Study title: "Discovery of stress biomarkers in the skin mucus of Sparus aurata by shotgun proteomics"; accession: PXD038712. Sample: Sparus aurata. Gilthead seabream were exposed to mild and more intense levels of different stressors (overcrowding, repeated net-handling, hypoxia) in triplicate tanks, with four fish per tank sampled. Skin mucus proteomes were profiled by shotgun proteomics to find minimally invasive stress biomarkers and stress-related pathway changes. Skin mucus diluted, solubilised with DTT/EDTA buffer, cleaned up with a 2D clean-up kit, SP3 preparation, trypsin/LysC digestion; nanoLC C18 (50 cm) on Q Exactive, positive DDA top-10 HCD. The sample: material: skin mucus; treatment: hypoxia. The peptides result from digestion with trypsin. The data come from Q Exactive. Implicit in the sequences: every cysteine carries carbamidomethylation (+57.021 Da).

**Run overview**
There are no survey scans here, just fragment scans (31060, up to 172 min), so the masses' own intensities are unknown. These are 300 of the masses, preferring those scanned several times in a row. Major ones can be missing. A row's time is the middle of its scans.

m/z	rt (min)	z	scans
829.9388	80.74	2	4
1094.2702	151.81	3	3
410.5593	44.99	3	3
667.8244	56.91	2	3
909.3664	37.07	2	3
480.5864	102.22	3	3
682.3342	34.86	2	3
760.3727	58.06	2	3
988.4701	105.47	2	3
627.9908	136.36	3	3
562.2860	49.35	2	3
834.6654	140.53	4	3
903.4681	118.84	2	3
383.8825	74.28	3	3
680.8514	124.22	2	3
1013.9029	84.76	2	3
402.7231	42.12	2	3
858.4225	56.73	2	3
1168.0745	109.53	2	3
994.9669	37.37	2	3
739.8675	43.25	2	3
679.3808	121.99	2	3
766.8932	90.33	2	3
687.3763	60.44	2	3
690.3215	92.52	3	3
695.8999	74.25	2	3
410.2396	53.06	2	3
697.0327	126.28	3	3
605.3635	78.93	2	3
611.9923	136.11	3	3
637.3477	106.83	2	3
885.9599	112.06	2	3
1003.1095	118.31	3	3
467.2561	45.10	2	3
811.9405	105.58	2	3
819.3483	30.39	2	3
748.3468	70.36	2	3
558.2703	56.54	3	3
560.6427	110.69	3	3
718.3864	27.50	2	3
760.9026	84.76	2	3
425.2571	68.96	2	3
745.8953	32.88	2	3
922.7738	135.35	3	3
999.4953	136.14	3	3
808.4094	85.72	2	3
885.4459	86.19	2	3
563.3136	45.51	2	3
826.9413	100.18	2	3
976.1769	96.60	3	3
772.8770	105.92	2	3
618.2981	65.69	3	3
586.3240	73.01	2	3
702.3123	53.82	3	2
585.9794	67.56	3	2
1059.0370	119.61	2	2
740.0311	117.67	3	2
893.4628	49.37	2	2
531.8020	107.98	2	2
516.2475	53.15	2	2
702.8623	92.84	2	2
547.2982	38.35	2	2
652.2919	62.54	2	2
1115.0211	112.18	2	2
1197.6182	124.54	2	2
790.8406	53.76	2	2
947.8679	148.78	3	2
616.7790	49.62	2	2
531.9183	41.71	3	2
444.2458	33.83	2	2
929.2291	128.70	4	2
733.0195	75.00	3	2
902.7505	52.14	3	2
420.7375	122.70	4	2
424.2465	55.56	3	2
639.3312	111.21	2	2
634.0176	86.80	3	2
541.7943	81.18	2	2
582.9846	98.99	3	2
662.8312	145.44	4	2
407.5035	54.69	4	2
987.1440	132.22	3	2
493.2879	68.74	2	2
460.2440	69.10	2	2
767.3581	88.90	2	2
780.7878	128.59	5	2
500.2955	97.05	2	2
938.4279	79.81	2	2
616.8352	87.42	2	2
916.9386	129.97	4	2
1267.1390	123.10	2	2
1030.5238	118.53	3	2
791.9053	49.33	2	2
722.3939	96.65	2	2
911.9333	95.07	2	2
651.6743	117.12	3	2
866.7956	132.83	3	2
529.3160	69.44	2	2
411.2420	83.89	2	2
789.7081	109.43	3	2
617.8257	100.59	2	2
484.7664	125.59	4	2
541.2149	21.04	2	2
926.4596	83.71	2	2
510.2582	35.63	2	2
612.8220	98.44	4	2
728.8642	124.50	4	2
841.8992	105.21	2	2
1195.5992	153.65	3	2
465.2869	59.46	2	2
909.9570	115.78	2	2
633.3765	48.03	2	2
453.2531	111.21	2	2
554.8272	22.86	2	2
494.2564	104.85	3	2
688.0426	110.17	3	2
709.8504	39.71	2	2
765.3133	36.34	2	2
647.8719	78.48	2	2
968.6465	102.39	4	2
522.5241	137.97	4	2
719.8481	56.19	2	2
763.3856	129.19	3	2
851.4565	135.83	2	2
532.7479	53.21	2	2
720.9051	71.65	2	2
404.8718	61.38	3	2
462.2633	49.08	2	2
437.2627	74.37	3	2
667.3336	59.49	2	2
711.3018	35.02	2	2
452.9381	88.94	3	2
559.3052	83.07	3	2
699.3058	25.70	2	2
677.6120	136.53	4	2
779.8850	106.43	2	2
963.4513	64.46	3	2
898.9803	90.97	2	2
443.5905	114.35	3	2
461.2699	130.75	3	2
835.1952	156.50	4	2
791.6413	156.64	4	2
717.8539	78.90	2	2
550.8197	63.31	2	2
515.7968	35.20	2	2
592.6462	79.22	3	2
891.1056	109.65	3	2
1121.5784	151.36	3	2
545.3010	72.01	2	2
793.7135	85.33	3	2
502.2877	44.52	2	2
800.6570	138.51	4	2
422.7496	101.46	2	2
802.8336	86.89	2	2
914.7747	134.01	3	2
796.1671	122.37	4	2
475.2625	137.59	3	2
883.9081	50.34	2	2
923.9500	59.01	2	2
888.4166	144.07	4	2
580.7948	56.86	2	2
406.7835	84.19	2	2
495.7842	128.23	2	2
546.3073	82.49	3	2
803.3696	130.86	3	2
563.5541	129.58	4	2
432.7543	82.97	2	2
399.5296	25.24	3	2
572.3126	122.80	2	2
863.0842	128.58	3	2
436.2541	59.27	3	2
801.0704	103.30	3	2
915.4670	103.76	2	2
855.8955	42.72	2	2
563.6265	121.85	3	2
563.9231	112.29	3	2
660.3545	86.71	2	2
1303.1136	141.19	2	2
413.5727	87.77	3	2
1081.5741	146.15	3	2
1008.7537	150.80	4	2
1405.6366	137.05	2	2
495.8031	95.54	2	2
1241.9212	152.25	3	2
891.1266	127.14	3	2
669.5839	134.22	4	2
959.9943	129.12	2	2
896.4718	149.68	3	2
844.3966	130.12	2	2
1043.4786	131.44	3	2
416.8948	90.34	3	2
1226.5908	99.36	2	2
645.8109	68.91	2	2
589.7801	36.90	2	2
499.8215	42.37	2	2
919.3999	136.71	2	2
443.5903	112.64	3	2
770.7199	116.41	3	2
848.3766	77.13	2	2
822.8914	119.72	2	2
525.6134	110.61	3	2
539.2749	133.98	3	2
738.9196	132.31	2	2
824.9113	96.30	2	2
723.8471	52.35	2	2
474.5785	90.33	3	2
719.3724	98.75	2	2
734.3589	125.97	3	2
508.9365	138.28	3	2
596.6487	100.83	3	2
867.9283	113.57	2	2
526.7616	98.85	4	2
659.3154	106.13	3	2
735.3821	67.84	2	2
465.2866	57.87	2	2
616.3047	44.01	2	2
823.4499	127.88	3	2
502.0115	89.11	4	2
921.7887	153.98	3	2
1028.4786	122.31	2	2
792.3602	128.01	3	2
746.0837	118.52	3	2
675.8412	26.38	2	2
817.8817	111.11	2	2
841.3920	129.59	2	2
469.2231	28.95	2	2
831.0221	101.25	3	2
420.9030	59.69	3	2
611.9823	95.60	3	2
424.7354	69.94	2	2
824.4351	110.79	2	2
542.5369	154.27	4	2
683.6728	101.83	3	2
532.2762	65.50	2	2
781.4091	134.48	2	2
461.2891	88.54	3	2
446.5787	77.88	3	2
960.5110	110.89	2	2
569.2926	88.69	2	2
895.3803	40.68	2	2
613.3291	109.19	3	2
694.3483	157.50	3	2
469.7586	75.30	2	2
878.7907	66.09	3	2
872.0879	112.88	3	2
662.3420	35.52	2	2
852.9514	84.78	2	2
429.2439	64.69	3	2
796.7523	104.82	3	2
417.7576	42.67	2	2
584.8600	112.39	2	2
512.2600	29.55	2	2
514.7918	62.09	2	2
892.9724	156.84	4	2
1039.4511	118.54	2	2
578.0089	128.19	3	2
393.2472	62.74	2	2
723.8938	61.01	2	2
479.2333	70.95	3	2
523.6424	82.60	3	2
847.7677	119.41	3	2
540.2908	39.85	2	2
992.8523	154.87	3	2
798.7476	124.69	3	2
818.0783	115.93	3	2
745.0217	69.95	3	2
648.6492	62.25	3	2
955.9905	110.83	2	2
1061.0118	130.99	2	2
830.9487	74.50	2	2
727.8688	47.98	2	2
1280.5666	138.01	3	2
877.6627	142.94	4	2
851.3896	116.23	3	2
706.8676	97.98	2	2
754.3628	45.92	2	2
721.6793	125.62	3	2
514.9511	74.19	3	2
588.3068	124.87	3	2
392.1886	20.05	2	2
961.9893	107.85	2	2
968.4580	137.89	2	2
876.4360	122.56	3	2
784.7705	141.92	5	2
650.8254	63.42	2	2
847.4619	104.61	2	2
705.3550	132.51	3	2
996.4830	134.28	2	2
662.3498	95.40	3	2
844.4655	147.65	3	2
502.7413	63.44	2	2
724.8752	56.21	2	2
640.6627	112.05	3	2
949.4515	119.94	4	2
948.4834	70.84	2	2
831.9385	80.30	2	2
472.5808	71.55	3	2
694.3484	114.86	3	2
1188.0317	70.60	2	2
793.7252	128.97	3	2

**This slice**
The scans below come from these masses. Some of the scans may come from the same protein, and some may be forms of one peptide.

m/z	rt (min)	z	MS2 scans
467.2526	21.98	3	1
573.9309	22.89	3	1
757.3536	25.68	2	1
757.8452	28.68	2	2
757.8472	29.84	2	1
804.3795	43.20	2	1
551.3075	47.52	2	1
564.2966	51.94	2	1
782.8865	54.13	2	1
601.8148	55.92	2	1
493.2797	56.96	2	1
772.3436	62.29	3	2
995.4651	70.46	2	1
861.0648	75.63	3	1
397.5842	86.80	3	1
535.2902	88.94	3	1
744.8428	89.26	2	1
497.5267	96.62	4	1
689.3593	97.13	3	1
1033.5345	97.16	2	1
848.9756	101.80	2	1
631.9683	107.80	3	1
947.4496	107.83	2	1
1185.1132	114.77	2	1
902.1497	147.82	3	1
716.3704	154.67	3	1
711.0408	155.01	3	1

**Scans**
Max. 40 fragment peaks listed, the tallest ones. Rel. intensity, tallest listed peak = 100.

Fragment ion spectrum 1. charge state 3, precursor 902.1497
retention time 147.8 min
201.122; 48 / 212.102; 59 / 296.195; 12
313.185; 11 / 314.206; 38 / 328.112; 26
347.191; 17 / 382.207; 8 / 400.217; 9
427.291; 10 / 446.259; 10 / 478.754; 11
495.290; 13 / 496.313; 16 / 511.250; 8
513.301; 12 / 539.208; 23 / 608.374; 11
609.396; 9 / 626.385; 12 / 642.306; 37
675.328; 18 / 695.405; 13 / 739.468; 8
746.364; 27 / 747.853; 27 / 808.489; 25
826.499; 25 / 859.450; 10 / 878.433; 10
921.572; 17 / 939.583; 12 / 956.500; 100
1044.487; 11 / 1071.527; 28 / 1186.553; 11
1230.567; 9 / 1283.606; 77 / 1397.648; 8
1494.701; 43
Fragment matches: [(201.122, "b2"), (212.102, "PN internal"), (296.195, "b3-H2O"), (313.185, "IQA internal"), (314.206, "b3"), (328.112, "PDD internal"), (347.191, "y3"), (400.217, "SIQA internal"), (427.291, "b4"), (446.259, "y4"), (478.754, "y9²⁺"), (496.313, "b5-H2O"), (511.250, "PLAND internal"), (539.208, "PNPDD internal"), (609.396, "b6-H2O"), (642.306, "y12²⁺"), (675.328, "y6"), (746.364, "y7"), (747.853, "y14²⁺"), (808.489, "b8-H2O"), (826.499, "b8"), (859.450, "y8"), (921.572, "b9-H2O"), (939.583, "b9"), (956.500, "y9"), (1071.527, "y10"), (1186.553, "y11"), (1283.606, "y12"), (1397.648, "y13"), (1494.701, "y14")]
Proposed peptide: TVLLSIQALLSAPNPDDPLANDVAEK
Match confidence: near certain, 99%
Also possible: n/a
Protein: Ubiquitin conjugating enzyme E2 N like (gene/pseudogene) (UBE2N, A0A671XIG3)

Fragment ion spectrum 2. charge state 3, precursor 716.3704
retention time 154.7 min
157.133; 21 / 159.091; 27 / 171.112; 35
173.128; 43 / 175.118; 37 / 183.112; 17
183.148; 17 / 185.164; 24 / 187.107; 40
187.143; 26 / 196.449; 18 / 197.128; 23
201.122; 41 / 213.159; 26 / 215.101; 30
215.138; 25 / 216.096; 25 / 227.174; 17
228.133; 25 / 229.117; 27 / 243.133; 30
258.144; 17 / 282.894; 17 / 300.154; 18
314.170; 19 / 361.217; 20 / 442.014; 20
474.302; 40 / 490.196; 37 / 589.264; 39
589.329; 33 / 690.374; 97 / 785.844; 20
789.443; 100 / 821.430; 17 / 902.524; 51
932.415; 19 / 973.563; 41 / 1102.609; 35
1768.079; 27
Fragment matches: [(173.128, "VT-CO internal"), (175.118, "y1"), (183.112, "VT-H2O internal"), (185.164, "IV-CO internal"), (187.107, "a2"), (201.122, "VT internal"), (213.159, "IV internal"), (215.101, "b2"), (215.138, "IE-CO internal"), (216.096, "QS internal"), (228.133, "VQ internal"), (229.117, "DL internal"), (243.133, "IE internal"), (314.170, "IEA internal"), (361.217, "y3"), (474.302, "y4"), (490.196, "b4"), (589.264, "b5"), (589.329, "y5"), (690.374, "y6"), (789.443, "y7"), (902.524, "y8"), (932.415, "b8"), (973.563, "y9"), (1102.609, "y10")]
Proposed peptide: DVQM(+15.99)VQSQIEAIVTDLVSR
Match confidence: near certain, 99%
Also possible: n/a
Protein: Vigilin (HDLBP, A0A671VJ82)

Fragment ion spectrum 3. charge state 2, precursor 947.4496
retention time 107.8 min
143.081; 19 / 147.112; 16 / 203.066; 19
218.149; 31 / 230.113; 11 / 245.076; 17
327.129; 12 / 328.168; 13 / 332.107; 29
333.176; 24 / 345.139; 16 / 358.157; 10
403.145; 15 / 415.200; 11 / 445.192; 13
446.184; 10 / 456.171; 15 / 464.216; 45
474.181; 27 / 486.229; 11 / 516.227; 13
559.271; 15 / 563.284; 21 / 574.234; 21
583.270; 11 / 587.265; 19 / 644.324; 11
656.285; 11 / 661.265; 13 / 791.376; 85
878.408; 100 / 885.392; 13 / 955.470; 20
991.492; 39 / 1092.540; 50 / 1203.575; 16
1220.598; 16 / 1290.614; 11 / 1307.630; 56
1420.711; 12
Fragment matches: [(143.081, "b2"), (147.112, "y1"), (203.066, "SD internal"), (218.149, "y2"), (230.113, "b3"), (245.076, "DE internal"), (327.129, "b4-H2O"), (328.168, "PMV internal"), (332.107, "SDE internal"), (333.176, "y3"), (345.139, "b4"), (358.157, "DEL internal"), (403.145, "ASDE internal"), (415.200, "SPMV internal"), (445.192, "SDEL internal"), (446.184, "a5"), (456.171, "b5-H2O"), (464.216, "y4"), (474.181, "b5"), (559.271, "a6"), (563.284, "y5"), (574.234, "PMVMD internal"), (587.265, "b6"), (656.285, "b7-H2O"), (791.376, "y7"), (878.408, "y8"), (885.392, "b9-H2O"), (991.492, "y9"), (1092.540, "y10"), (1203.575, "y11-NH3"), (1220.598, "y11"), (1290.614, "y12-NH3"), (1307.630, "y12"), (1420.711, "y13")]
Proposed peptide: AASDELSQTISPMVMDAK
Match confidence: near certain, 99%
Also possible: n/a
Protein: Vinculin (VCL, A0A671YIS2)

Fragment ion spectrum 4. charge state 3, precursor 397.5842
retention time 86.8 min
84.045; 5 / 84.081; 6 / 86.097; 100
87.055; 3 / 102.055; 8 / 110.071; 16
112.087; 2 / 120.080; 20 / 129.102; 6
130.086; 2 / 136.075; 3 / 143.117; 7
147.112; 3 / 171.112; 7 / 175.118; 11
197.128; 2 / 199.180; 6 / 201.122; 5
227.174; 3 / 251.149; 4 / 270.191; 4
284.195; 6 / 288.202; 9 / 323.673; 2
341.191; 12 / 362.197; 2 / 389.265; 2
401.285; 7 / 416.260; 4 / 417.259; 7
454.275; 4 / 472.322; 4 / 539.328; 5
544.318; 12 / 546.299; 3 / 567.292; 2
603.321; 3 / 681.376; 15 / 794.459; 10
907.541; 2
Fragment matches: [(84.045, "imm. Q-NH3"), (86.097, "imm. L/I"), (110.071, "imm. H"), (112.087, "imm. R-NH3"), (143.117, "a2"), (171.112, "b2"), (175.118, "y1"), (199.180, "LI-CO internal"), (227.174, "LI internal"), (251.149, "LH internal"), (284.195, "b3"), (341.191, "y5²⁺"), (416.260, "y3"), (454.275, "y7²⁺"), (539.328, "y9²⁺"), (544.318, "y4"), (681.376, "y5"), (794.459, "y6"), (907.541, "y7")]
Proposed peptide: LGLILHQLQR
Match confidence: near certain, 98%
Also possible: n/a
Protein: Tetratricopeptide repeat protein 7B (TTC7B, A0A671XLS7)

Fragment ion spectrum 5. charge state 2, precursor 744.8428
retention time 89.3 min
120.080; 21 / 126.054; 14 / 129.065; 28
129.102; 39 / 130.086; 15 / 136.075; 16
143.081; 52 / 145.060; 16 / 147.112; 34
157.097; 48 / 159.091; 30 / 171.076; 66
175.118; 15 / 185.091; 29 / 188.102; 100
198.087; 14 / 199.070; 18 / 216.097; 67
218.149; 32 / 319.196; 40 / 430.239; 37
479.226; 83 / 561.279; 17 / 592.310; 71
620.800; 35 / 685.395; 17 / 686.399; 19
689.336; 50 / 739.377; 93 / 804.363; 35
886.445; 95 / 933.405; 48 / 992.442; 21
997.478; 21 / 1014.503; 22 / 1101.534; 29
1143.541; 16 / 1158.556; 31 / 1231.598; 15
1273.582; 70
Fragment matches: [(120.080, "imm. F"), (129.102, "y1-H2O"), (130.086, "y1-NH3"), (145.060, "GS internal"), (147.112, "y1"), (188.102, "a2"), (198.087, "b2-H2O"), (199.070, "b2-NH3"), (216.097, "b2"), (218.149, "y2"), (319.196, "y3"), (479.226, "y4"), (592.310, "y5"), (739.377, "y6"), (886.445, "y7"), (992.442, "b9-H2O"), (997.478, "y8-NH3"), (1014.503, "y8"), (1101.534, "y9"), (1158.556, "y10"), (1273.582, "y11")]
Proposed peptide: NTN(+0.98)GSQFFLCTAK
Match confidence: near certain, 99%
Also possible: n/a
Protein: Peptidyl-prolyl cis-trans isomerase (LOC115592637, A0A671YJV0)

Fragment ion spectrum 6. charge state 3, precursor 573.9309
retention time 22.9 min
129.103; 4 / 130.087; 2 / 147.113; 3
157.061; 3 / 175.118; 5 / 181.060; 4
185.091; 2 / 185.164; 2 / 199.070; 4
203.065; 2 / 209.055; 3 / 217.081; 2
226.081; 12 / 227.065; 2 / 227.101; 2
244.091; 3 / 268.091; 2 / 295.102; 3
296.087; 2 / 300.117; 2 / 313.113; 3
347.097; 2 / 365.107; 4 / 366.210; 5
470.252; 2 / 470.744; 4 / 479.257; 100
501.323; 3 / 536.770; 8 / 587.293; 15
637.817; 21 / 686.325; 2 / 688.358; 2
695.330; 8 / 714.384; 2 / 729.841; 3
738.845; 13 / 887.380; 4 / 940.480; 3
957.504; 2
Fragment matches: [(175.118, "y1"), (199.070, "DT-H2O internal"), (203.065, "SD internal"), (217.081, "DT internal"), (226.081, "b2-H2O"), (227.065, "b2-NH3"), (227.101, "PE internal"), (244.091, "b2"), (313.113, "b3-H2O"), (366.210, "y6²⁺"), (470.252, "y8-H2O²⁺"), (470.744, "y8-NH3²⁺"), (479.257, "y8²⁺"), (501.323, "y4"), (536.770, "y9²⁺"), (587.293, "y10²⁺"), (637.817, "y11²⁺"), (686.325, "y12-H2O²⁺"), (695.330, "y12²⁺"), (714.384, "y6-NH3"), (729.841, "y13-H2O²⁺"), (738.845, "y13²⁺"), (940.480, "y8-NH3"), (957.504, "y8")]
Proposed peptide: ENSDTTDPETEGRIR
Match confidence: near certain, 99%
Also possible: n/a
Protein: Pre-mRNA-processing factor 39 (PRPF39, A0A671YNW2)

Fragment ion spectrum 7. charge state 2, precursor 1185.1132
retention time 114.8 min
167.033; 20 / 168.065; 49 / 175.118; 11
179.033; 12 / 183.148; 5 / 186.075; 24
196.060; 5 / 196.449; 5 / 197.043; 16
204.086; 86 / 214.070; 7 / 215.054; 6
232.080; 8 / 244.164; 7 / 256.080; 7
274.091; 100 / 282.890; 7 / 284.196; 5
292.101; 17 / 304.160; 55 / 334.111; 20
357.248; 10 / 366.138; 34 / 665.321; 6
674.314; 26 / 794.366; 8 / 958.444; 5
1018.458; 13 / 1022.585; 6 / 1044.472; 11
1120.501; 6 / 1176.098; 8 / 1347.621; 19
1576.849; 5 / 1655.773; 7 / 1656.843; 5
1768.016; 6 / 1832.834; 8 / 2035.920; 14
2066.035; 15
Fragment matches: [(175.118, "y1"), (284.196, "b3"), (304.160, "y2"), (665.321, "y5"), (674.314, "y11²⁺"), (794.366, "y6"), (1022.585, "b11"), (1176.098, "precursor-H2O²⁺"), (1347.621, "y11"), (2066.035, "b20")]
Proposed peptide: LLGVAATAPLDAPNRDEVFDER
Match confidence: very likely, 90%
Also possible: n/a
Protein: Vinculin (VCL, A0A671YIS2)

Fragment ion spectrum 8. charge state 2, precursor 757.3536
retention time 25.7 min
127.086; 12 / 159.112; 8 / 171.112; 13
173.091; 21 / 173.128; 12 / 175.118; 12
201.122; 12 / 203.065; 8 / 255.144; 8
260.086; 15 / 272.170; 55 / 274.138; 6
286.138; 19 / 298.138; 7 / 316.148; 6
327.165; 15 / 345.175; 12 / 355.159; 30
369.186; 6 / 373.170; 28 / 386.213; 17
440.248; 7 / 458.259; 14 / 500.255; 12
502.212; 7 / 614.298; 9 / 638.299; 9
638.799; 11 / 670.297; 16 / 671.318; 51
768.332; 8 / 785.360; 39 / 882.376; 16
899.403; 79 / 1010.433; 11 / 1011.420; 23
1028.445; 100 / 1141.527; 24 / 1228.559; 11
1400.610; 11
Fragment matches: [(171.112, "b2"), (173.128, "SL-CO internal"), (175.118, "y1"), (201.122, "SL internal"), (203.065, "DS internal"), (255.144, "y2-NH3"), (260.086, "GDS internal"), (272.170, "y2"), (286.138, "b3"), (298.138, "DSL-H2O internal"), (316.148, "DSL internal"), (345.175, "a4"), (355.159, "b4-H2O"), (369.186, "y3-NH3"), (373.170, "b4"), (386.213, "y3"), (500.255, "y4"), (614.298, "y5"), (671.318, "y6"), (768.332, "y7-NH3"), (785.360, "y7"), (882.376, "y8-NH3"), (899.403, "y8"), (1010.433, "y9-H2O"), (1011.420, "y9-NH3"), (1028.445, "y9"), (1141.527, "y10"), (1228.559, "y11"), (1400.610, "y13")]
Proposed peptide: IGDSLENNGNNNPR
Match confidence: near certain, 99%
Also possible: n/a
Protein: F-lectin (A0A190KRF1)

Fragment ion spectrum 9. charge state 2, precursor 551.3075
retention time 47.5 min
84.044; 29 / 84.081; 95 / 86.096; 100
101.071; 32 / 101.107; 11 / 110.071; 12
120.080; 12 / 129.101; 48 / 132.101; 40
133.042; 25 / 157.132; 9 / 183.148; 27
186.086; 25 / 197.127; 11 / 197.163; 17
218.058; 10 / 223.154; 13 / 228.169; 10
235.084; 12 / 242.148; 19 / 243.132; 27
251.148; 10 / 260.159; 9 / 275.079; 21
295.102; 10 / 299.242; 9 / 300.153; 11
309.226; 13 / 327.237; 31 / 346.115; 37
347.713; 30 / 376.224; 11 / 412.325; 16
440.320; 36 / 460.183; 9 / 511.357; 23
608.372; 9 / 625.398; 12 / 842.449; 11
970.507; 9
Fragment matches: [(84.044, "imm. Q-NH3"), (84.081, "imm. K-NH3"), (86.096, "imm. L/I"), (101.071, "imm. Q"), (101.107, "a1"), (132.101, "y1"), (133.042, "imm. C(cam)"), (186.086, "AN internal"), (218.058, "CG internal"), (228.169, "b2"), (242.148, "y2-H2O"), (243.132, "y2-NH3"), (260.159, "y2"), (275.079, "NC internal"), (299.242, "a3"), (300.153, "y3-NH3"), (309.226, "b3-H2O"), (327.237, "b3"), (346.115, "ANC internal"), (412.325, "a4"), (440.320, "b4"), (460.183, "y4-NH3"), (511.357, "b5"), (608.372, "b6-NH3"), (625.398, "b6"), (842.449, "b8"), (970.507, "b9")]
Proposed peptide: KVVIANCGQL
Match confidence: near certain, 99%
Also possible: n/a
Protein: Peptidyl-prolyl cis-trans isomerase (LOC115592637, A0A671YJV0)

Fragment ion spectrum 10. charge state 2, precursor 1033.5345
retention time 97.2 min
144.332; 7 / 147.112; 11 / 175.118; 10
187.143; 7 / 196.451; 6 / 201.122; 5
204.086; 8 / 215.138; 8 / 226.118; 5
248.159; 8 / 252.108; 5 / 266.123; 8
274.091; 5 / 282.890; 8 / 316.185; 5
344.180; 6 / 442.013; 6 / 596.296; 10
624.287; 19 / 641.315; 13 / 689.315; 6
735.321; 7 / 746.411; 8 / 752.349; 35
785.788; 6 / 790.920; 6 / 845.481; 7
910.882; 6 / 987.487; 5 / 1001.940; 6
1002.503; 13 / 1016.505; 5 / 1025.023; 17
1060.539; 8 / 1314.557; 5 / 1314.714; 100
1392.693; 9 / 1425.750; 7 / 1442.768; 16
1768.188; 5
Fragment matches: [(175.118, "y1"), (201.122, "SI internal"), (226.118, "QP internal"), (252.108, "NH internal"), (266.123, "HQ internal"), (596.296, "a6"), (624.287, "b6"), (735.321, "b7-NH3"), (746.411, "y8"), (752.349, "b7"), (845.481, "y9"), (1025.023, "precursor-NH3²⁺"), (1314.714, "y13"), (1425.750, "y14-NH3"), (1442.768, "y14")]
Proposed peptide: VAMANHQPQMLVAGATSIAR
Match confidence: very likely, 90%
Also possible: n/a
Protein: Vinculin (VCL, A0A671YIS2)

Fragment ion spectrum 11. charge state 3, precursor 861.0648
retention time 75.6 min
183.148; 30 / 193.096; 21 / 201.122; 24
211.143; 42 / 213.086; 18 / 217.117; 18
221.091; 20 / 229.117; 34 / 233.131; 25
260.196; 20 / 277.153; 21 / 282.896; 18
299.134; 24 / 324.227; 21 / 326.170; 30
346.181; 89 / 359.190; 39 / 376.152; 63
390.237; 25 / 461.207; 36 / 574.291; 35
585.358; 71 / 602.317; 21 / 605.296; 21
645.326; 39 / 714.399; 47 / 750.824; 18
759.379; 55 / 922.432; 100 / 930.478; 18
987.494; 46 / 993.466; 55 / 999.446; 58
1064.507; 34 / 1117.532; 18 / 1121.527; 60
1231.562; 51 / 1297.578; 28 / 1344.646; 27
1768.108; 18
Fragment matches: [(193.096, "YG-CO internal"), (221.091, "YG internal"), (299.134, "PSN internal"), (346.181, "y3"), (461.207, "y4"), (574.291, "y5"), (645.326, "y6"), (750.824, "b13-NH3²⁺"), (922.432, "y8"), (993.466, "y9"), (999.446, "b8"), (1064.507, "y10"), (1121.527, "y11"), (1297.578, "b11")]
Proposed peptide: ATQSYRYEPSNYGAAYNAIDGNR
Match confidence: near certain, 99%
Also possible: n/a
Protein: F-lectin (A0A190KRF1)
Another precursor seems to contribute: VEM(+15.99)IDEGSEPEEVIK (2+), giving b2 229.117, y2 260.196, b3 376.152, y6 714.399, y8 930.478, y9 987.494, y11 1231.562, y12 1344.646

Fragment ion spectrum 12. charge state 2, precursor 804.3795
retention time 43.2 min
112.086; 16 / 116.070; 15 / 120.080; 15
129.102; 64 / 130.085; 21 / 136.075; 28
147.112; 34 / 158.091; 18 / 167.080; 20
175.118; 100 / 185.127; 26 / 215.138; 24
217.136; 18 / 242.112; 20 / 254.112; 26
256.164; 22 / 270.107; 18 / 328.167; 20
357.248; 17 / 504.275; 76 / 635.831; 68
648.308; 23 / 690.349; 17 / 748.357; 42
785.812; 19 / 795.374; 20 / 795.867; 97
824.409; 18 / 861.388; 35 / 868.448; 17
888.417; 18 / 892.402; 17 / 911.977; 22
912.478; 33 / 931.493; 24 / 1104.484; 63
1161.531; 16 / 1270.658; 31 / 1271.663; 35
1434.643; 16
Fragment matches: [(112.086, "imm. R-NH3"), (120.080, "imm. F"), (158.091, "y1-NH3"), (175.118, "y1"), (270.107, "GPD internal"), (504.275, "y4"), (795.374, "precursor-H2O²⁺"), (795.867, "precursor-NH3²⁺"), (892.402, "b8"), (1104.484, "b10"), (1434.643, "y13-NH3")]
Proposed peptide: RGVSCQFGPDVTER
Match confidence: toss-up, 60%
Also possible: n/a
Protein: Serine/threonine-protein phosphatase (PPP5C, A0A671WSR5), if the peptide is right

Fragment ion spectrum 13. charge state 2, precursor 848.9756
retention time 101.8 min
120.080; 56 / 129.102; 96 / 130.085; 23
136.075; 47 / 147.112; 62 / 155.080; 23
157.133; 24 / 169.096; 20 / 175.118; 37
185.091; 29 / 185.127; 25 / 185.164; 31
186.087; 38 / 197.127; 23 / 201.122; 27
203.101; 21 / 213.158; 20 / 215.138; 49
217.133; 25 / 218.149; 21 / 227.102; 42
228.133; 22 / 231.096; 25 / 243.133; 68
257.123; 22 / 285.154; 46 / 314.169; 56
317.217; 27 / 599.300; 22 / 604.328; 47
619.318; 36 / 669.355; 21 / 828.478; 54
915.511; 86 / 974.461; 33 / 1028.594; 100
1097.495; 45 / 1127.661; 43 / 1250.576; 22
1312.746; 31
Fragment matches: [(129.102, "y1-H2O"), (130.085, "y1-NH3"), (147.112, "y1"), (185.091, "SP internal"), (185.164, "VI-CO internal"), (186.087, "GQ internal"), (201.122, "y2-NH3"), (213.158, "VI internal"), (215.138, "a2"), (218.149, "y2"), (228.133, "QV internal"), (243.133, "b2"), (257.123, "AGQ internal"), (285.154, "GQV internal"), (314.169, "b3"), (317.217, "y3"), (669.355, "b7"), (828.478, "y8"), (915.511, "y9"), (1028.594, "y10"), (1127.661, "y11"), (1312.746, "y13")]
Proposed peptide: LEAAGQVISPDSLVVAK
Match confidence: near certain, 99%
Also possible: n/a
Protein: Poly (ADP-ribose) polymerase family, member 12a (PARP12, A0A671YKI1)

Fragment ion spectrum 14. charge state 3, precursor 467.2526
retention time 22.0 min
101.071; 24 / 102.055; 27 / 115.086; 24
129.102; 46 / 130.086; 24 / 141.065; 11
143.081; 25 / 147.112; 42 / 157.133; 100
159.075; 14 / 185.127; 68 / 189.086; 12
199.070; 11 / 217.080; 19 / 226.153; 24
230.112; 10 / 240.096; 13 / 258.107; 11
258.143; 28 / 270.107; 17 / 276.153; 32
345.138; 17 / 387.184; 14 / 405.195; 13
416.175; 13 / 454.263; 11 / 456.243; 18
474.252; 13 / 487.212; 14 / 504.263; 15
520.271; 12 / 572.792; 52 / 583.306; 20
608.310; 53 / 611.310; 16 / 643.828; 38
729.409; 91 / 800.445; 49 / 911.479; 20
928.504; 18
Fragment matches: [(101.071, "imm. Q"), (102.055, "imm. E"), (115.086, "AA-CO internal"), (129.102, "y1-H2O"), (130.086, "y1-NH3"), (141.065, "AS-H2O internal"), (143.081, "AA internal"), (147.112, "y1"), (157.133, "a2"), (159.075, "AS internal"), (185.127, "b2"), (189.086, "SE-CO internal"), (199.070, "SE-H2O internal"), (217.080, "SE internal"), (226.153, "PK internal"), (230.112, "AAS internal"), (240.096, "EQ-H2O internal"), (258.107, "EQ internal"), (258.143, "y2-H2O"), (276.153, "y2"), (345.138, "SEQ internal"), (387.184, "y3-H2O"), (405.195, "y3"), (416.175, "ASEQ internal"), (454.263, "PKVE internal"), (456.243, "y8-NH3²⁺"), (504.263, "y4"), (520.271, "y9-H2O²⁺"), (572.792, "y10²⁺"), (583.306, "PKVEE internal"), (608.310, "y11²⁺"), (643.828, "y12²⁺"), (729.409, "y6"), (800.445, "y7"), (911.479, "y8-NH3"), (928.504, "y8")]
Proposed peptide: IAASEQAPKVEEK
Match confidence: near certain, 99%
Also possible: n/a
Protein: Thymopoietin a (tmpoa, A0A671V601)

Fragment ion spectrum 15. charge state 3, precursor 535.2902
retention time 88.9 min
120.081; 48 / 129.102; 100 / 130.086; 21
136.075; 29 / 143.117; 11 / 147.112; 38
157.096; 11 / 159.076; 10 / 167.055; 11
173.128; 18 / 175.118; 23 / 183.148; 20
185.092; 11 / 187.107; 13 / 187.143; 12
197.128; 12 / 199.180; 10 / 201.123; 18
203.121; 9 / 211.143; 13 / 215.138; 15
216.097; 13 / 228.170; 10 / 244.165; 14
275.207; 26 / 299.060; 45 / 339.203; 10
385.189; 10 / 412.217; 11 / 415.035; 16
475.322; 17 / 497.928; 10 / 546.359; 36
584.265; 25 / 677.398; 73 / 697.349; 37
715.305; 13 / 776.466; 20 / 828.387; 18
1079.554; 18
Fragment matches: [(129.102, "y1-H2O"), (130.086, "y1-NH3"), (147.112, "y1"), (183.148, "a2"), (211.143, "b2"), (216.097, "SAG internal"), (275.207, "y2"), (339.203, "y6²⁺"), (412.217, "PSAGV internal"), (475.322, "y4"), (546.359, "y5"), (677.398, "y6"), (697.349, "b8"), (776.466, "y7"), (828.387, "b9"), (1079.554, "y10")]
Proposed peptide: LPSAGVGDMVMATVKK
Match confidence: near certain, 99%
Also possible: n/a
Protein: Large ribosomal subunit protein uL14 (RPL23, A0A671UMH9)

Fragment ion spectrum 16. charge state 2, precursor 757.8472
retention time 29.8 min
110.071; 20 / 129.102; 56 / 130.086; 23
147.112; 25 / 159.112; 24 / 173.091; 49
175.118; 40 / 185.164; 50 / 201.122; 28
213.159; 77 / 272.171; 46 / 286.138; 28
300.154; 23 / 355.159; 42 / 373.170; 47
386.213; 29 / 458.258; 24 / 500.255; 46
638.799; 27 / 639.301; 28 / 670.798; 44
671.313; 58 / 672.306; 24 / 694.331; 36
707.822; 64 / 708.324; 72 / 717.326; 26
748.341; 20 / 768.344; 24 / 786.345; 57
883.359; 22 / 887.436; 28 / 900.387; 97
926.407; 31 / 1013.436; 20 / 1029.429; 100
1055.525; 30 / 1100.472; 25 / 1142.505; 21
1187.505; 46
Against scan 8, this peptide measures about 0.99 Da heavier. Shared peaks include scan 8's b3, b4, y1, y2, y3, y4 and y6. Shifted by that mass: scan 8's y7 to 786.345, y8 to 900.387, y9 to 1029.429, y10 to 1142.505.
Fragment matches: [(175.118, "y1"), (201.122, "SL internal"), (272.171, "y2"), (286.138, "b3"), (355.159, "b4-H2O"), (373.170, "b4"), (386.213, "y3"), (500.255, "y4"), (671.313, "y6"), (786.345, "y7"), (883.359, "y8-NH3"), (900.387, "y8"), (1029.429, "y9"), (1142.505, "y10")]
Proposed peptide: IGDSLENN(+0.98)GNNNPR
Match confidence: toss-up, 50%
Also possible: IGDSLENNGN(+0.98)NNPR [toss-up, 45%]
Localization is not certain.
Protein: F-lectin (A0A190KRF1)

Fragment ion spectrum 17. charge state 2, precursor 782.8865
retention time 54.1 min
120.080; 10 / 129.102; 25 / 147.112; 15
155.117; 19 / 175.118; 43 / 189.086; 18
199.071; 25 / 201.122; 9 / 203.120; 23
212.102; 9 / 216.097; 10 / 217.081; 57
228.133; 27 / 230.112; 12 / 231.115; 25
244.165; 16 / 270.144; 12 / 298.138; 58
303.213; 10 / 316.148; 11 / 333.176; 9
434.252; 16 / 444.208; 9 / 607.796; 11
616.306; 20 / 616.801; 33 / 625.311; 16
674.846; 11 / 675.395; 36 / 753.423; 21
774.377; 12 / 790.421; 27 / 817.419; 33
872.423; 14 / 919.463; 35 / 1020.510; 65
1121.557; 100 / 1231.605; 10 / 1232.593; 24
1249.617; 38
Fragment matches: [(175.118, "y1"), (189.086, "a2"), (199.071, "b2-H2O"), (201.122, "TV internal"), (212.102, "QT-H2O internal"), (217.081, "b2"), (228.133, "VQ internal"), (230.112, "QT internal"), (298.138, "b3-H2O"), (303.213, "y2"), (316.148, "b3"), (434.252, "y3"), (444.208, "b4"), (616.306, "y10-H2O²⁺"), (616.801, "y10-NH3²⁺"), (625.311, "y10²⁺"), (674.846, "y11²⁺"), (675.395, "y5"), (774.377, "precursor-NH3²⁺"), (790.421, "y6"), (919.463, "y7"), (1020.510, "y8"), (1121.557, "y9"), (1231.605, "y10-H2O"), (1232.593, "y10-NH3"), (1249.617, "y10")]
Proposed peptide: DTVQTTEDQIMKR
Match confidence: near certain, 99%
Also possible: n/a
Protein: Vinculin (VCL, A0A671YIS2)

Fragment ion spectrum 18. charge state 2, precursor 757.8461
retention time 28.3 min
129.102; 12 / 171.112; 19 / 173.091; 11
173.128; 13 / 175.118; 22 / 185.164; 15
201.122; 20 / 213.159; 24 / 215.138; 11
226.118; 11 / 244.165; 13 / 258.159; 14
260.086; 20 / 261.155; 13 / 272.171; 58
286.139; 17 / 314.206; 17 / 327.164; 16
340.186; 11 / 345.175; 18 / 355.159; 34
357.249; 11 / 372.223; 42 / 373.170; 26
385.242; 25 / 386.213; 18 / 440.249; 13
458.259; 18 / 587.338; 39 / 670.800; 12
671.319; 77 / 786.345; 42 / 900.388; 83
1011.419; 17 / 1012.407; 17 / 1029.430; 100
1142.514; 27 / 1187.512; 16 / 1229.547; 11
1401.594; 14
Against scan 8, the neutral mass is about 0.98 Da heavier. Shared peaks include scan 8's b2, b3, b4, y1, y2, y3 and y6. Shifted by that mass: that scan's y7 to 786.345, y8 to 900.388, y9 to 1029.430, y10 to 1142.514, y11 to 1229.547.
Fragment matches: [(171.112, "b2"), (173.128, "SL-CO internal"), (175.118, "y1"), (201.122, "SL internal"), (260.086, "GDS internal"), (272.171, "y2"), (286.139, "b3"), (345.175, "a4"), (355.159, "b4-H2O"), (373.170, "b4"), (386.213, "y3"), (671.319, "y6"), (786.345, "y7"), (900.388, "y8"), (1011.419, "y9-H2O"), (1012.407, "y9-NH3"), (1029.430, "y9"), (1142.514, "y10"), (1229.547, "y11"), (1401.594, "y13")]
Proposed peptide: IGDSLENN(+0.98)GNNNPR
Match confidence: near certain, 99%
Also possible: n/a
Protein: F-lectin (A0A190KRF1)

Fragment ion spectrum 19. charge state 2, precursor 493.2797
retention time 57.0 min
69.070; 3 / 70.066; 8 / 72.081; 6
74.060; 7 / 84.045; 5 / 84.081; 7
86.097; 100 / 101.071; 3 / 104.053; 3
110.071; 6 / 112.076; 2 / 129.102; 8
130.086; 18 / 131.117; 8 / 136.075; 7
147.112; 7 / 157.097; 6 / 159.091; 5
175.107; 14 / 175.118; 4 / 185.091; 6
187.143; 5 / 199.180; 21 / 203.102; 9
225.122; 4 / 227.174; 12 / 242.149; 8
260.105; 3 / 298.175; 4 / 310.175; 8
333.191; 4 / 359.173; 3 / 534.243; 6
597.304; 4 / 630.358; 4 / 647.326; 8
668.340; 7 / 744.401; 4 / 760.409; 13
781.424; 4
Fragment matches: [(70.066, "imm. P"), (84.045, "imm. Q-NH3"), (84.081, "imm. K-NH3"), (86.097, "imm. L/I"), (101.071, "imm. Q"), (129.102, "y1-H2O"), (130.086, "y1-NH3"), (147.112, "y1"), (157.097, "PS-CO internal"), (159.091, "imm. W"), (185.091, "PS internal"), (225.122, "b2-NH3"), (242.149, "b2"), (298.175, "PSL internal"), (333.191, "y2"), (630.358, "y5"), (744.401, "y6")]
Proposed peptide: IQNPSLWK
Match confidence: very likely, 90%
Also possible: n/a
Protein: Poly (ADP-ribose) polymerase family, member 12a (PARP12, A0A671YKI1)

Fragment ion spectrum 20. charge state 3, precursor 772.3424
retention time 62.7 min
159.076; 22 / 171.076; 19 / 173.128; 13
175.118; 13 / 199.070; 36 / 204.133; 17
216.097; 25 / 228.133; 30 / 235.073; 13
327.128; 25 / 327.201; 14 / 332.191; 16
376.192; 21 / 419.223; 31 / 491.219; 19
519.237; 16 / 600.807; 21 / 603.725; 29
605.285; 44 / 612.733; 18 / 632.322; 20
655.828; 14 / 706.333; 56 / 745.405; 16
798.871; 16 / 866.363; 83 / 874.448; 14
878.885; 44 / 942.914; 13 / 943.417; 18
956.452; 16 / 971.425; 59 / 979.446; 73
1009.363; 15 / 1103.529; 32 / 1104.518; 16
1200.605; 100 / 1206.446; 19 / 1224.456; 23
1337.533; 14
Fragment matches: [(159.076, "b2"), (175.118, "y1"), (376.192, "y3"), (491.219, "y4"), (798.871, "y13²⁺"), (878.885, "y14²⁺"), (942.914, "y15²⁺"), (943.417, "y15²⁺+i"), (971.425, "y16²⁺")]
Proposed peptide: TGSQGQCTQVRVEFMDDSNR
Match confidence: very likely, 90%
Also possible: n/a
Protein: Small ribosomal subunit protein eS28 (RPS28, A0A671TY77)

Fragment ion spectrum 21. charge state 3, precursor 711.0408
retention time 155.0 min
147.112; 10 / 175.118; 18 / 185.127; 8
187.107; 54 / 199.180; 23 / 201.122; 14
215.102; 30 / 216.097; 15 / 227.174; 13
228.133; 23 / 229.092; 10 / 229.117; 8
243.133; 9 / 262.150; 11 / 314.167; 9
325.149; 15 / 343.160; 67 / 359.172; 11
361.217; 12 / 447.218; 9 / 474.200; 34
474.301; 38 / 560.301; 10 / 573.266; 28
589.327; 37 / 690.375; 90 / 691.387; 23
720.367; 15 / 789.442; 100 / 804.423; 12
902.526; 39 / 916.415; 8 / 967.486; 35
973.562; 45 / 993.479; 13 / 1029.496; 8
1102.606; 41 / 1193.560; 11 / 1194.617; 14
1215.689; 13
Relative to scan 2, the neutral mass is about 15.99 Da lighter. Recurring here: scan 2's y3, y4, y5, y6, y7, y8, y9 and y10. Shifted by that mass: that scan's b4 to 474.200, b5 to 573.266, b8 to 916.415.
Fragment matches: [(175.118, "y1"), (185.127, "AI internal"), (187.107, "a2"), (201.122, "VT internal"), (215.102, "b2"), (216.097, "QS internal"), (228.133, "VQ internal"), (229.117, "DL internal"), (243.133, "IE internal"), (262.150, "y2"), (314.167, "IEA internal"), (325.149, "b3-H2O"), (343.160, "b3"), (359.172, "VQM internal"), (361.217, "y3"), (474.200, "b4"), (474.301, "y4"), (573.266, "b5"), (589.327, "y5"), (690.375, "y6"), (789.442, "y7"), (902.526, "y8"), (916.415, "b8"), (973.562, "y9"), (1029.496, "b9"), (1102.606, "y10"), (1215.689, "y11")]
Proposed peptide: DVQMVQSQIEAIVTDLVSR
Match confidence: near certain, 99%
Also possible: n/a
Protein: Vigilin (HDLBP, A0A671VJ82)

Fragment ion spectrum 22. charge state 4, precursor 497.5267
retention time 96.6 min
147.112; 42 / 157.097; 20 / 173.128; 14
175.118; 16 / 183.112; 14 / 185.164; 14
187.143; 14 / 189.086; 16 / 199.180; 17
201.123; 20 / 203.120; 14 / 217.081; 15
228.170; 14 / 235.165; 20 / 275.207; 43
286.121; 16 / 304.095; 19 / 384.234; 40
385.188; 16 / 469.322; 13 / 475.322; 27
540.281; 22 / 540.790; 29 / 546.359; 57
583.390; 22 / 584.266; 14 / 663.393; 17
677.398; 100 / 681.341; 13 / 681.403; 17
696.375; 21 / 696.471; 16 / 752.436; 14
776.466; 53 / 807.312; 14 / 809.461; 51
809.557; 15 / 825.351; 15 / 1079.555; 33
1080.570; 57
Relative to scan 15, the neutral mass is about 383.23 Da heavier. Recurring here: scan 15's y1, y2, y4, y5, y6, y7 and y10. Moved by the same mass: that scan's b8 to 1080.570 (b11 here).
Fragment matches: [(147.112, "y1"), (157.097, "GV internal"), (173.128, "TV-CO internal"), (183.112, "TV-H2O internal"), (201.123, "TV internal"), (228.170, "VK internal"), (275.207, "y2"), (304.095, "GDM internal"), (384.234, "b3"), (475.322, "y4"), (540.281, "y10²⁺"), (540.790, "b11²⁺"), (546.359, "y5"), (663.393, "b6-H2O"), (677.398, "y6"), (681.403, "b6"), (752.436, "b7"), (776.466, "y7"), (809.461, "b8"), (1079.555, "y10"), (1080.570, "b11")]
Proposed peptide: LNRLPSAGVGDMVMATVKK
Match confidence: near certain, 99%
Also possible: n/a
Protein: Large ribosomal subunit protein uL14 (RPL23, A0A671UMH9)

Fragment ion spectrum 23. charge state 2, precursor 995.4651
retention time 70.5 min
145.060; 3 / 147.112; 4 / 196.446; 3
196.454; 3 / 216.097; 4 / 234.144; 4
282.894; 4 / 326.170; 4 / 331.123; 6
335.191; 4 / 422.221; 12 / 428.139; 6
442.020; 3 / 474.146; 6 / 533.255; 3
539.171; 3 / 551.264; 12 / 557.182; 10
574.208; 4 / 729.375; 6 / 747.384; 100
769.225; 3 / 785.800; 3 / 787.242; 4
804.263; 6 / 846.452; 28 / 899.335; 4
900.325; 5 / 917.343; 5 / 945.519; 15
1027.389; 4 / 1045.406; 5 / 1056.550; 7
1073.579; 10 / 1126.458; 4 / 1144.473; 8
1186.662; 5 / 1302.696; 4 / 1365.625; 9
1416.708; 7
Fragment matches: [(145.060, "b2"), (147.112, "y1"), (216.097, "b3"), (234.144, "y2"), (326.170, "PVE internal"), (331.123, "b4"), (335.191, "y3"), (422.221, "y4"), (428.139, "b5-NH3"), (474.146, "DNED internal"), (533.255, "y5-H2O"), (551.264, "y5"), (557.182, "b6-NH3"), (574.208, "b6"), (729.375, "y7-H2O"), (747.384, "y7"), (804.263, "b8"), (846.452, "y8"), (899.335, "b9-H2O"), (900.325, "b9-NH3"), (917.343, "b9"), (945.519, "y9"), (1027.389, "b10-H2O"), (1045.406, "b10"), (1056.550, "y10-NH3"), (1073.579, "y10"), (1126.458, "b11-H2O"), (1144.473, "b11"), (1186.662, "y11"), (1416.708, "y13")]
Proposed peptide: SGADNEDDLQVVPVESTSK
Match confidence: near certain, 99%
Also possible: n/a
Protein: pre-rRNA processing protein FTSJ3 (FTSJ3, A0A671UWL5)

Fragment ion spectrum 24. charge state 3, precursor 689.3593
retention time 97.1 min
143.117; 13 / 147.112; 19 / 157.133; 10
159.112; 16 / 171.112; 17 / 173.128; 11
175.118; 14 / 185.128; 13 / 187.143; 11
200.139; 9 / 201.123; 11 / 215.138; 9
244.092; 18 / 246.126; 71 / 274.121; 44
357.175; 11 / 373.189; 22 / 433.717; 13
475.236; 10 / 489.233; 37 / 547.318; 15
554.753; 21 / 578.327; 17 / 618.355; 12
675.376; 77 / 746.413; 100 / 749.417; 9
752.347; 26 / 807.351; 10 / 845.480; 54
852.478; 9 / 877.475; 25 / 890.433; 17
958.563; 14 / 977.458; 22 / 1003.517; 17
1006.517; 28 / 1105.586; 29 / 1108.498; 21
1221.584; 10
Same neutral mass as scan 10, at another charge and at about the same time. Recurring here: scan 10's b7, y1, y8 and y9.
Fragment matches: [(143.117, "a2"), (157.133, "IA-CO internal"), (171.112, "b2"), (173.128, "SI-CO internal"), (175.118, "y1"), (185.128, "IA internal"), (201.123, "SI internal"), (373.189, "b4"), (489.233, "b9²⁺"), (547.318, "y5"), (554.753, "b10²⁺"), (618.355, "y6"), (675.376, "y7"), (746.413, "y8"), (752.347, "b7"), (845.480, "y9"), (958.563, "y10"), (977.458, "b9"), (1108.498, "b10"), (1221.584, "b11")]
Proposed peptide: VAMANHQPQMLVAGATSIAR
Match confidence: near certain, 99%
Also possible: n/a
Protein: Vinculin (VCL, A0A671YIS2)
Another precursor seems to contribute: CLVEGAGDVAFIK (2+), giving y1 147.112, b2 274.121, y7 749.417, y9 877.475, y10 1006.517, y11 1105.586

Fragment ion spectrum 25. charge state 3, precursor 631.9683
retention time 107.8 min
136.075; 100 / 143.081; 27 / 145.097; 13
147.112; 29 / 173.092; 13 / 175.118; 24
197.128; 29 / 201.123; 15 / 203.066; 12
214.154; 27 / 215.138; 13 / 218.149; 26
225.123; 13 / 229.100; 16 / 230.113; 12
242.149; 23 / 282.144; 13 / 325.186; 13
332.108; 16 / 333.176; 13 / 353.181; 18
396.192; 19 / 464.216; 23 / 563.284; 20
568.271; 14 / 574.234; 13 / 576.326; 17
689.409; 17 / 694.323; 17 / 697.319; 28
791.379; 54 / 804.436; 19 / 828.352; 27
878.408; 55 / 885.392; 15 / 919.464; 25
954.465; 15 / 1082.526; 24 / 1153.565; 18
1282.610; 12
Same neutral mass as scan 3, at another charge and at about the same time. Shared peaks include that scan's b3, y1, y2, y3, y4, y5, y7 and y8.
Fragment matches: [(143.081, "b2"), (147.112, "y1"), (201.123, "y2-NH3"), (218.149, "y2"), (230.113, "b3"), (282.144, "y5²⁺"), (332.108, "SDE internal"), (333.176, "y3"), (396.192, "y7²⁺"), (464.216, "y4"), (563.284, "y5"), (574.234, "PMVMD internal"), (694.323, "y6"), (791.379, "y7"), (878.408, "y8"), (885.392, "b9-H2O")]
Proposed peptide: AASDELSQTISPMVMDAK
Match confidence: near certain, 99%
Also possible: n/a
Protein: Vinculin (VCL, A0A671YIS2)

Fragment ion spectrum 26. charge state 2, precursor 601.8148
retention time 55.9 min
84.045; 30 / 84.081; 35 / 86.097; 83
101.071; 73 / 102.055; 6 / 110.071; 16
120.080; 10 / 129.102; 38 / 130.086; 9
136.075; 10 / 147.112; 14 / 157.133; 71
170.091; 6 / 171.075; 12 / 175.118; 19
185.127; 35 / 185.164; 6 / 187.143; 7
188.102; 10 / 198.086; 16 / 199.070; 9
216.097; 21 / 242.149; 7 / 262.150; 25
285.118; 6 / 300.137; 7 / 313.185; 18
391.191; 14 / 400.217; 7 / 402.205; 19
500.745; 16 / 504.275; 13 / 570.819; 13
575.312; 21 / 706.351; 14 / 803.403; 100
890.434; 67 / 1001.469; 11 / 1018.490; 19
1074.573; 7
Fragment matches: [(84.045, "imm. E-H2O"), (86.097, "imm. L/I"), (101.071, "imm. Q"), (102.055, "imm. E"), (157.133, "a2"), (175.118, "y1"), (185.127, "b2"), (188.102, "QS-CO internal"), (198.086, "QS-H2O internal"), (216.097, "QS internal"), (242.149, "LQ internal"), (262.150, "y2"), (300.137, "PMA internal"), (313.185, "b3"), (391.191, "y3"), (400.217, "b4"), (402.205, "y7²⁺"), (500.745, "y9-H2O²⁺"), (504.275, "y4"), (575.312, "y5"), (706.351, "y6"), (803.403, "y7"), (890.434, "y8"), (1001.469, "y9-NH3"), (1018.490, "y9")]
Proposed peptide: ALQSPMAIESR
Match confidence: near certain, 99%
Also possible: n/a
Protein: Pre-mRNA-processing factor 39 (PRPF39, A0A671YNW2)

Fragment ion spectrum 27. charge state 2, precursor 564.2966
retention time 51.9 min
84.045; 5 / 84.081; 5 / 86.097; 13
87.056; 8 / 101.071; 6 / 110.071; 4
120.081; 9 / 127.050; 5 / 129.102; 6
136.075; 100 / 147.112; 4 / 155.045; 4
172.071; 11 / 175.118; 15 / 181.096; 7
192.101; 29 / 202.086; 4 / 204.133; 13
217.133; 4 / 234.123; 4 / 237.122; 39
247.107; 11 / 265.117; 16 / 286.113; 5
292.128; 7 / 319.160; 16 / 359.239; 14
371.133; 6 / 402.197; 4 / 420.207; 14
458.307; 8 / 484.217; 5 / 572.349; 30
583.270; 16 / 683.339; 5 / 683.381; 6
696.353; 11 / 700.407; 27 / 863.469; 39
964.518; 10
Fragment matches: [(84.045, "imm. Q-NH3"), (86.097, "imm. L/I"), (87.056, "imm. N"), (101.071, "imm. Q"), (136.075, "imm. Y"), (175.118, "y1"), (237.122, "a2"), (247.107, "b2-H2O"), (265.117, "b2"), (292.128, "YQ internal"), (359.239, "y3"), (458.307, "y4"), (572.349, "y5"), (683.381, "y6-NH3"), (700.407, "y6"), (863.469, "y7"), (964.518, "y8")]
Proposed peptide: YTYQNVALR
Match confidence: near certain, 99%
Also possible: n/a
Protein: F-lectin (A0A190KRF1)

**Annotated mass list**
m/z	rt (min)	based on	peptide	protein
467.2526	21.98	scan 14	IAASEQAPKVEEK	tmpoa
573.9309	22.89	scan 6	ENSDTTDPETEGRIR	PRPF39
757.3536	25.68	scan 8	IGDSLENNGNNNPR	F-lectin (A0A190KRF1)
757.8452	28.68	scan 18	IGDSLENN(+0.98)GNNNPR	F-lectin (A0A190KRF1)
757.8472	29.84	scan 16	IGDSLENN(+0.98)GNNNPR (site uncertain)	F-lectin (A0A190KRF1)
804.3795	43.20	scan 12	RGVSCQFGPDVTER (uncertain)	PPP5C, if the peptide is right
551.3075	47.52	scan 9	KVVIANCGQL	Peptidyl-prolyl cis-trans isomerase (A0A671YJV0)
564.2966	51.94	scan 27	YTYQNVALR	F-lectin (A0A190KRF1)
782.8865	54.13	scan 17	DTVQTTEDQIMKR	VCL
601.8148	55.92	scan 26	ALQSPMAIESR	PRPF39
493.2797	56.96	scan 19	IQNPSLWK	PARP12
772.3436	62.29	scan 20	TGSQGQCTQVRVEFMDDSNR	RPS28
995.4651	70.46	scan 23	SGADNEDDLQVVPVESTSK	FTSJ3
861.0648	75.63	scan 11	ATQSYRYEPSNYGAAYNAIDGNR	F-lectin (A0A190KRF1)
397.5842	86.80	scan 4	LGLILHQLQR	TTC7B
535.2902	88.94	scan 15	LPSAGVGDMVMATVKK	RPL23
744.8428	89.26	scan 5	NTN(+0.98)GSQFFLCTAK	Peptidyl-prolyl cis-trans isomerase (A0A671YJV0)
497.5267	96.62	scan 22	LNRLPSAGVGDMVMATVKK	RPL23
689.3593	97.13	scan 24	VAMANHQPQMLVAGATSIAR	VCL
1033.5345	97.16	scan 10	VAMANHQPQMLVAGATSIAR	VCL
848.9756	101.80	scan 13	LEAAGQVISPDSLVVAK	PARP12
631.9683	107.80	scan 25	AASDELSQTISPMVMDAK	VCL
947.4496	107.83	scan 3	AASDELSQTISPMVMDAK	VCL
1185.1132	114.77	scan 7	LLGVAATAPLDAPNRDEVFDER	VCL
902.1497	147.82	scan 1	TVLLSIQALLSAPNPDDPLANDVAEK	UBE2N
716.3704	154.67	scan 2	DVQM(+15.99)VQSQIEAIVTDLVSR	HDLBP
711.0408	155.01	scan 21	DVQMVQSQIEAIVTDLVSR	HDLBP

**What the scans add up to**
- Scans 3, 7, 10, 17, 24 and 25: 4 peptides of Vinculin (VCL, A0A671YIS2). These scans cover residues 60-72, 608-629, 739-758 and 785-802 of its 1066 residues.
- Scans 5 and 9: 2 peptides of Peptidyl-prolyl cis-trans isomerase (LOC115592637, A0A671YJV0). These scans cover residues 115-127 and 164-173 of its 173 residues.
- Scans 6 and 26: 2 peptides of Pre-mRNA-processing factor 39 (PRPF39, A0A671YNW2). These scans cover residues 284-298 and 670-680 of its 795 residues.
- Scans 8, 11, 16, 18 and 27: 3 peptides of F-lectin (A0A190KRF1). These scans cover residues 19-27, 30-52 and 250-263 of its 312 residues.
- Scans 13 and 19: 2 peptides of Poly (ADP-ribose) polymerase family, member 12a (PARP12, A0A671YKI1). These scans cover residues 57-73 and 554-561 of its 699 residues.
- Scans 15 and 22: 2 peptides of Large ribosomal subunit protein uL14 (RPL23, A0A671UMH9). These scans cover residues 53-71 of its 144 residues.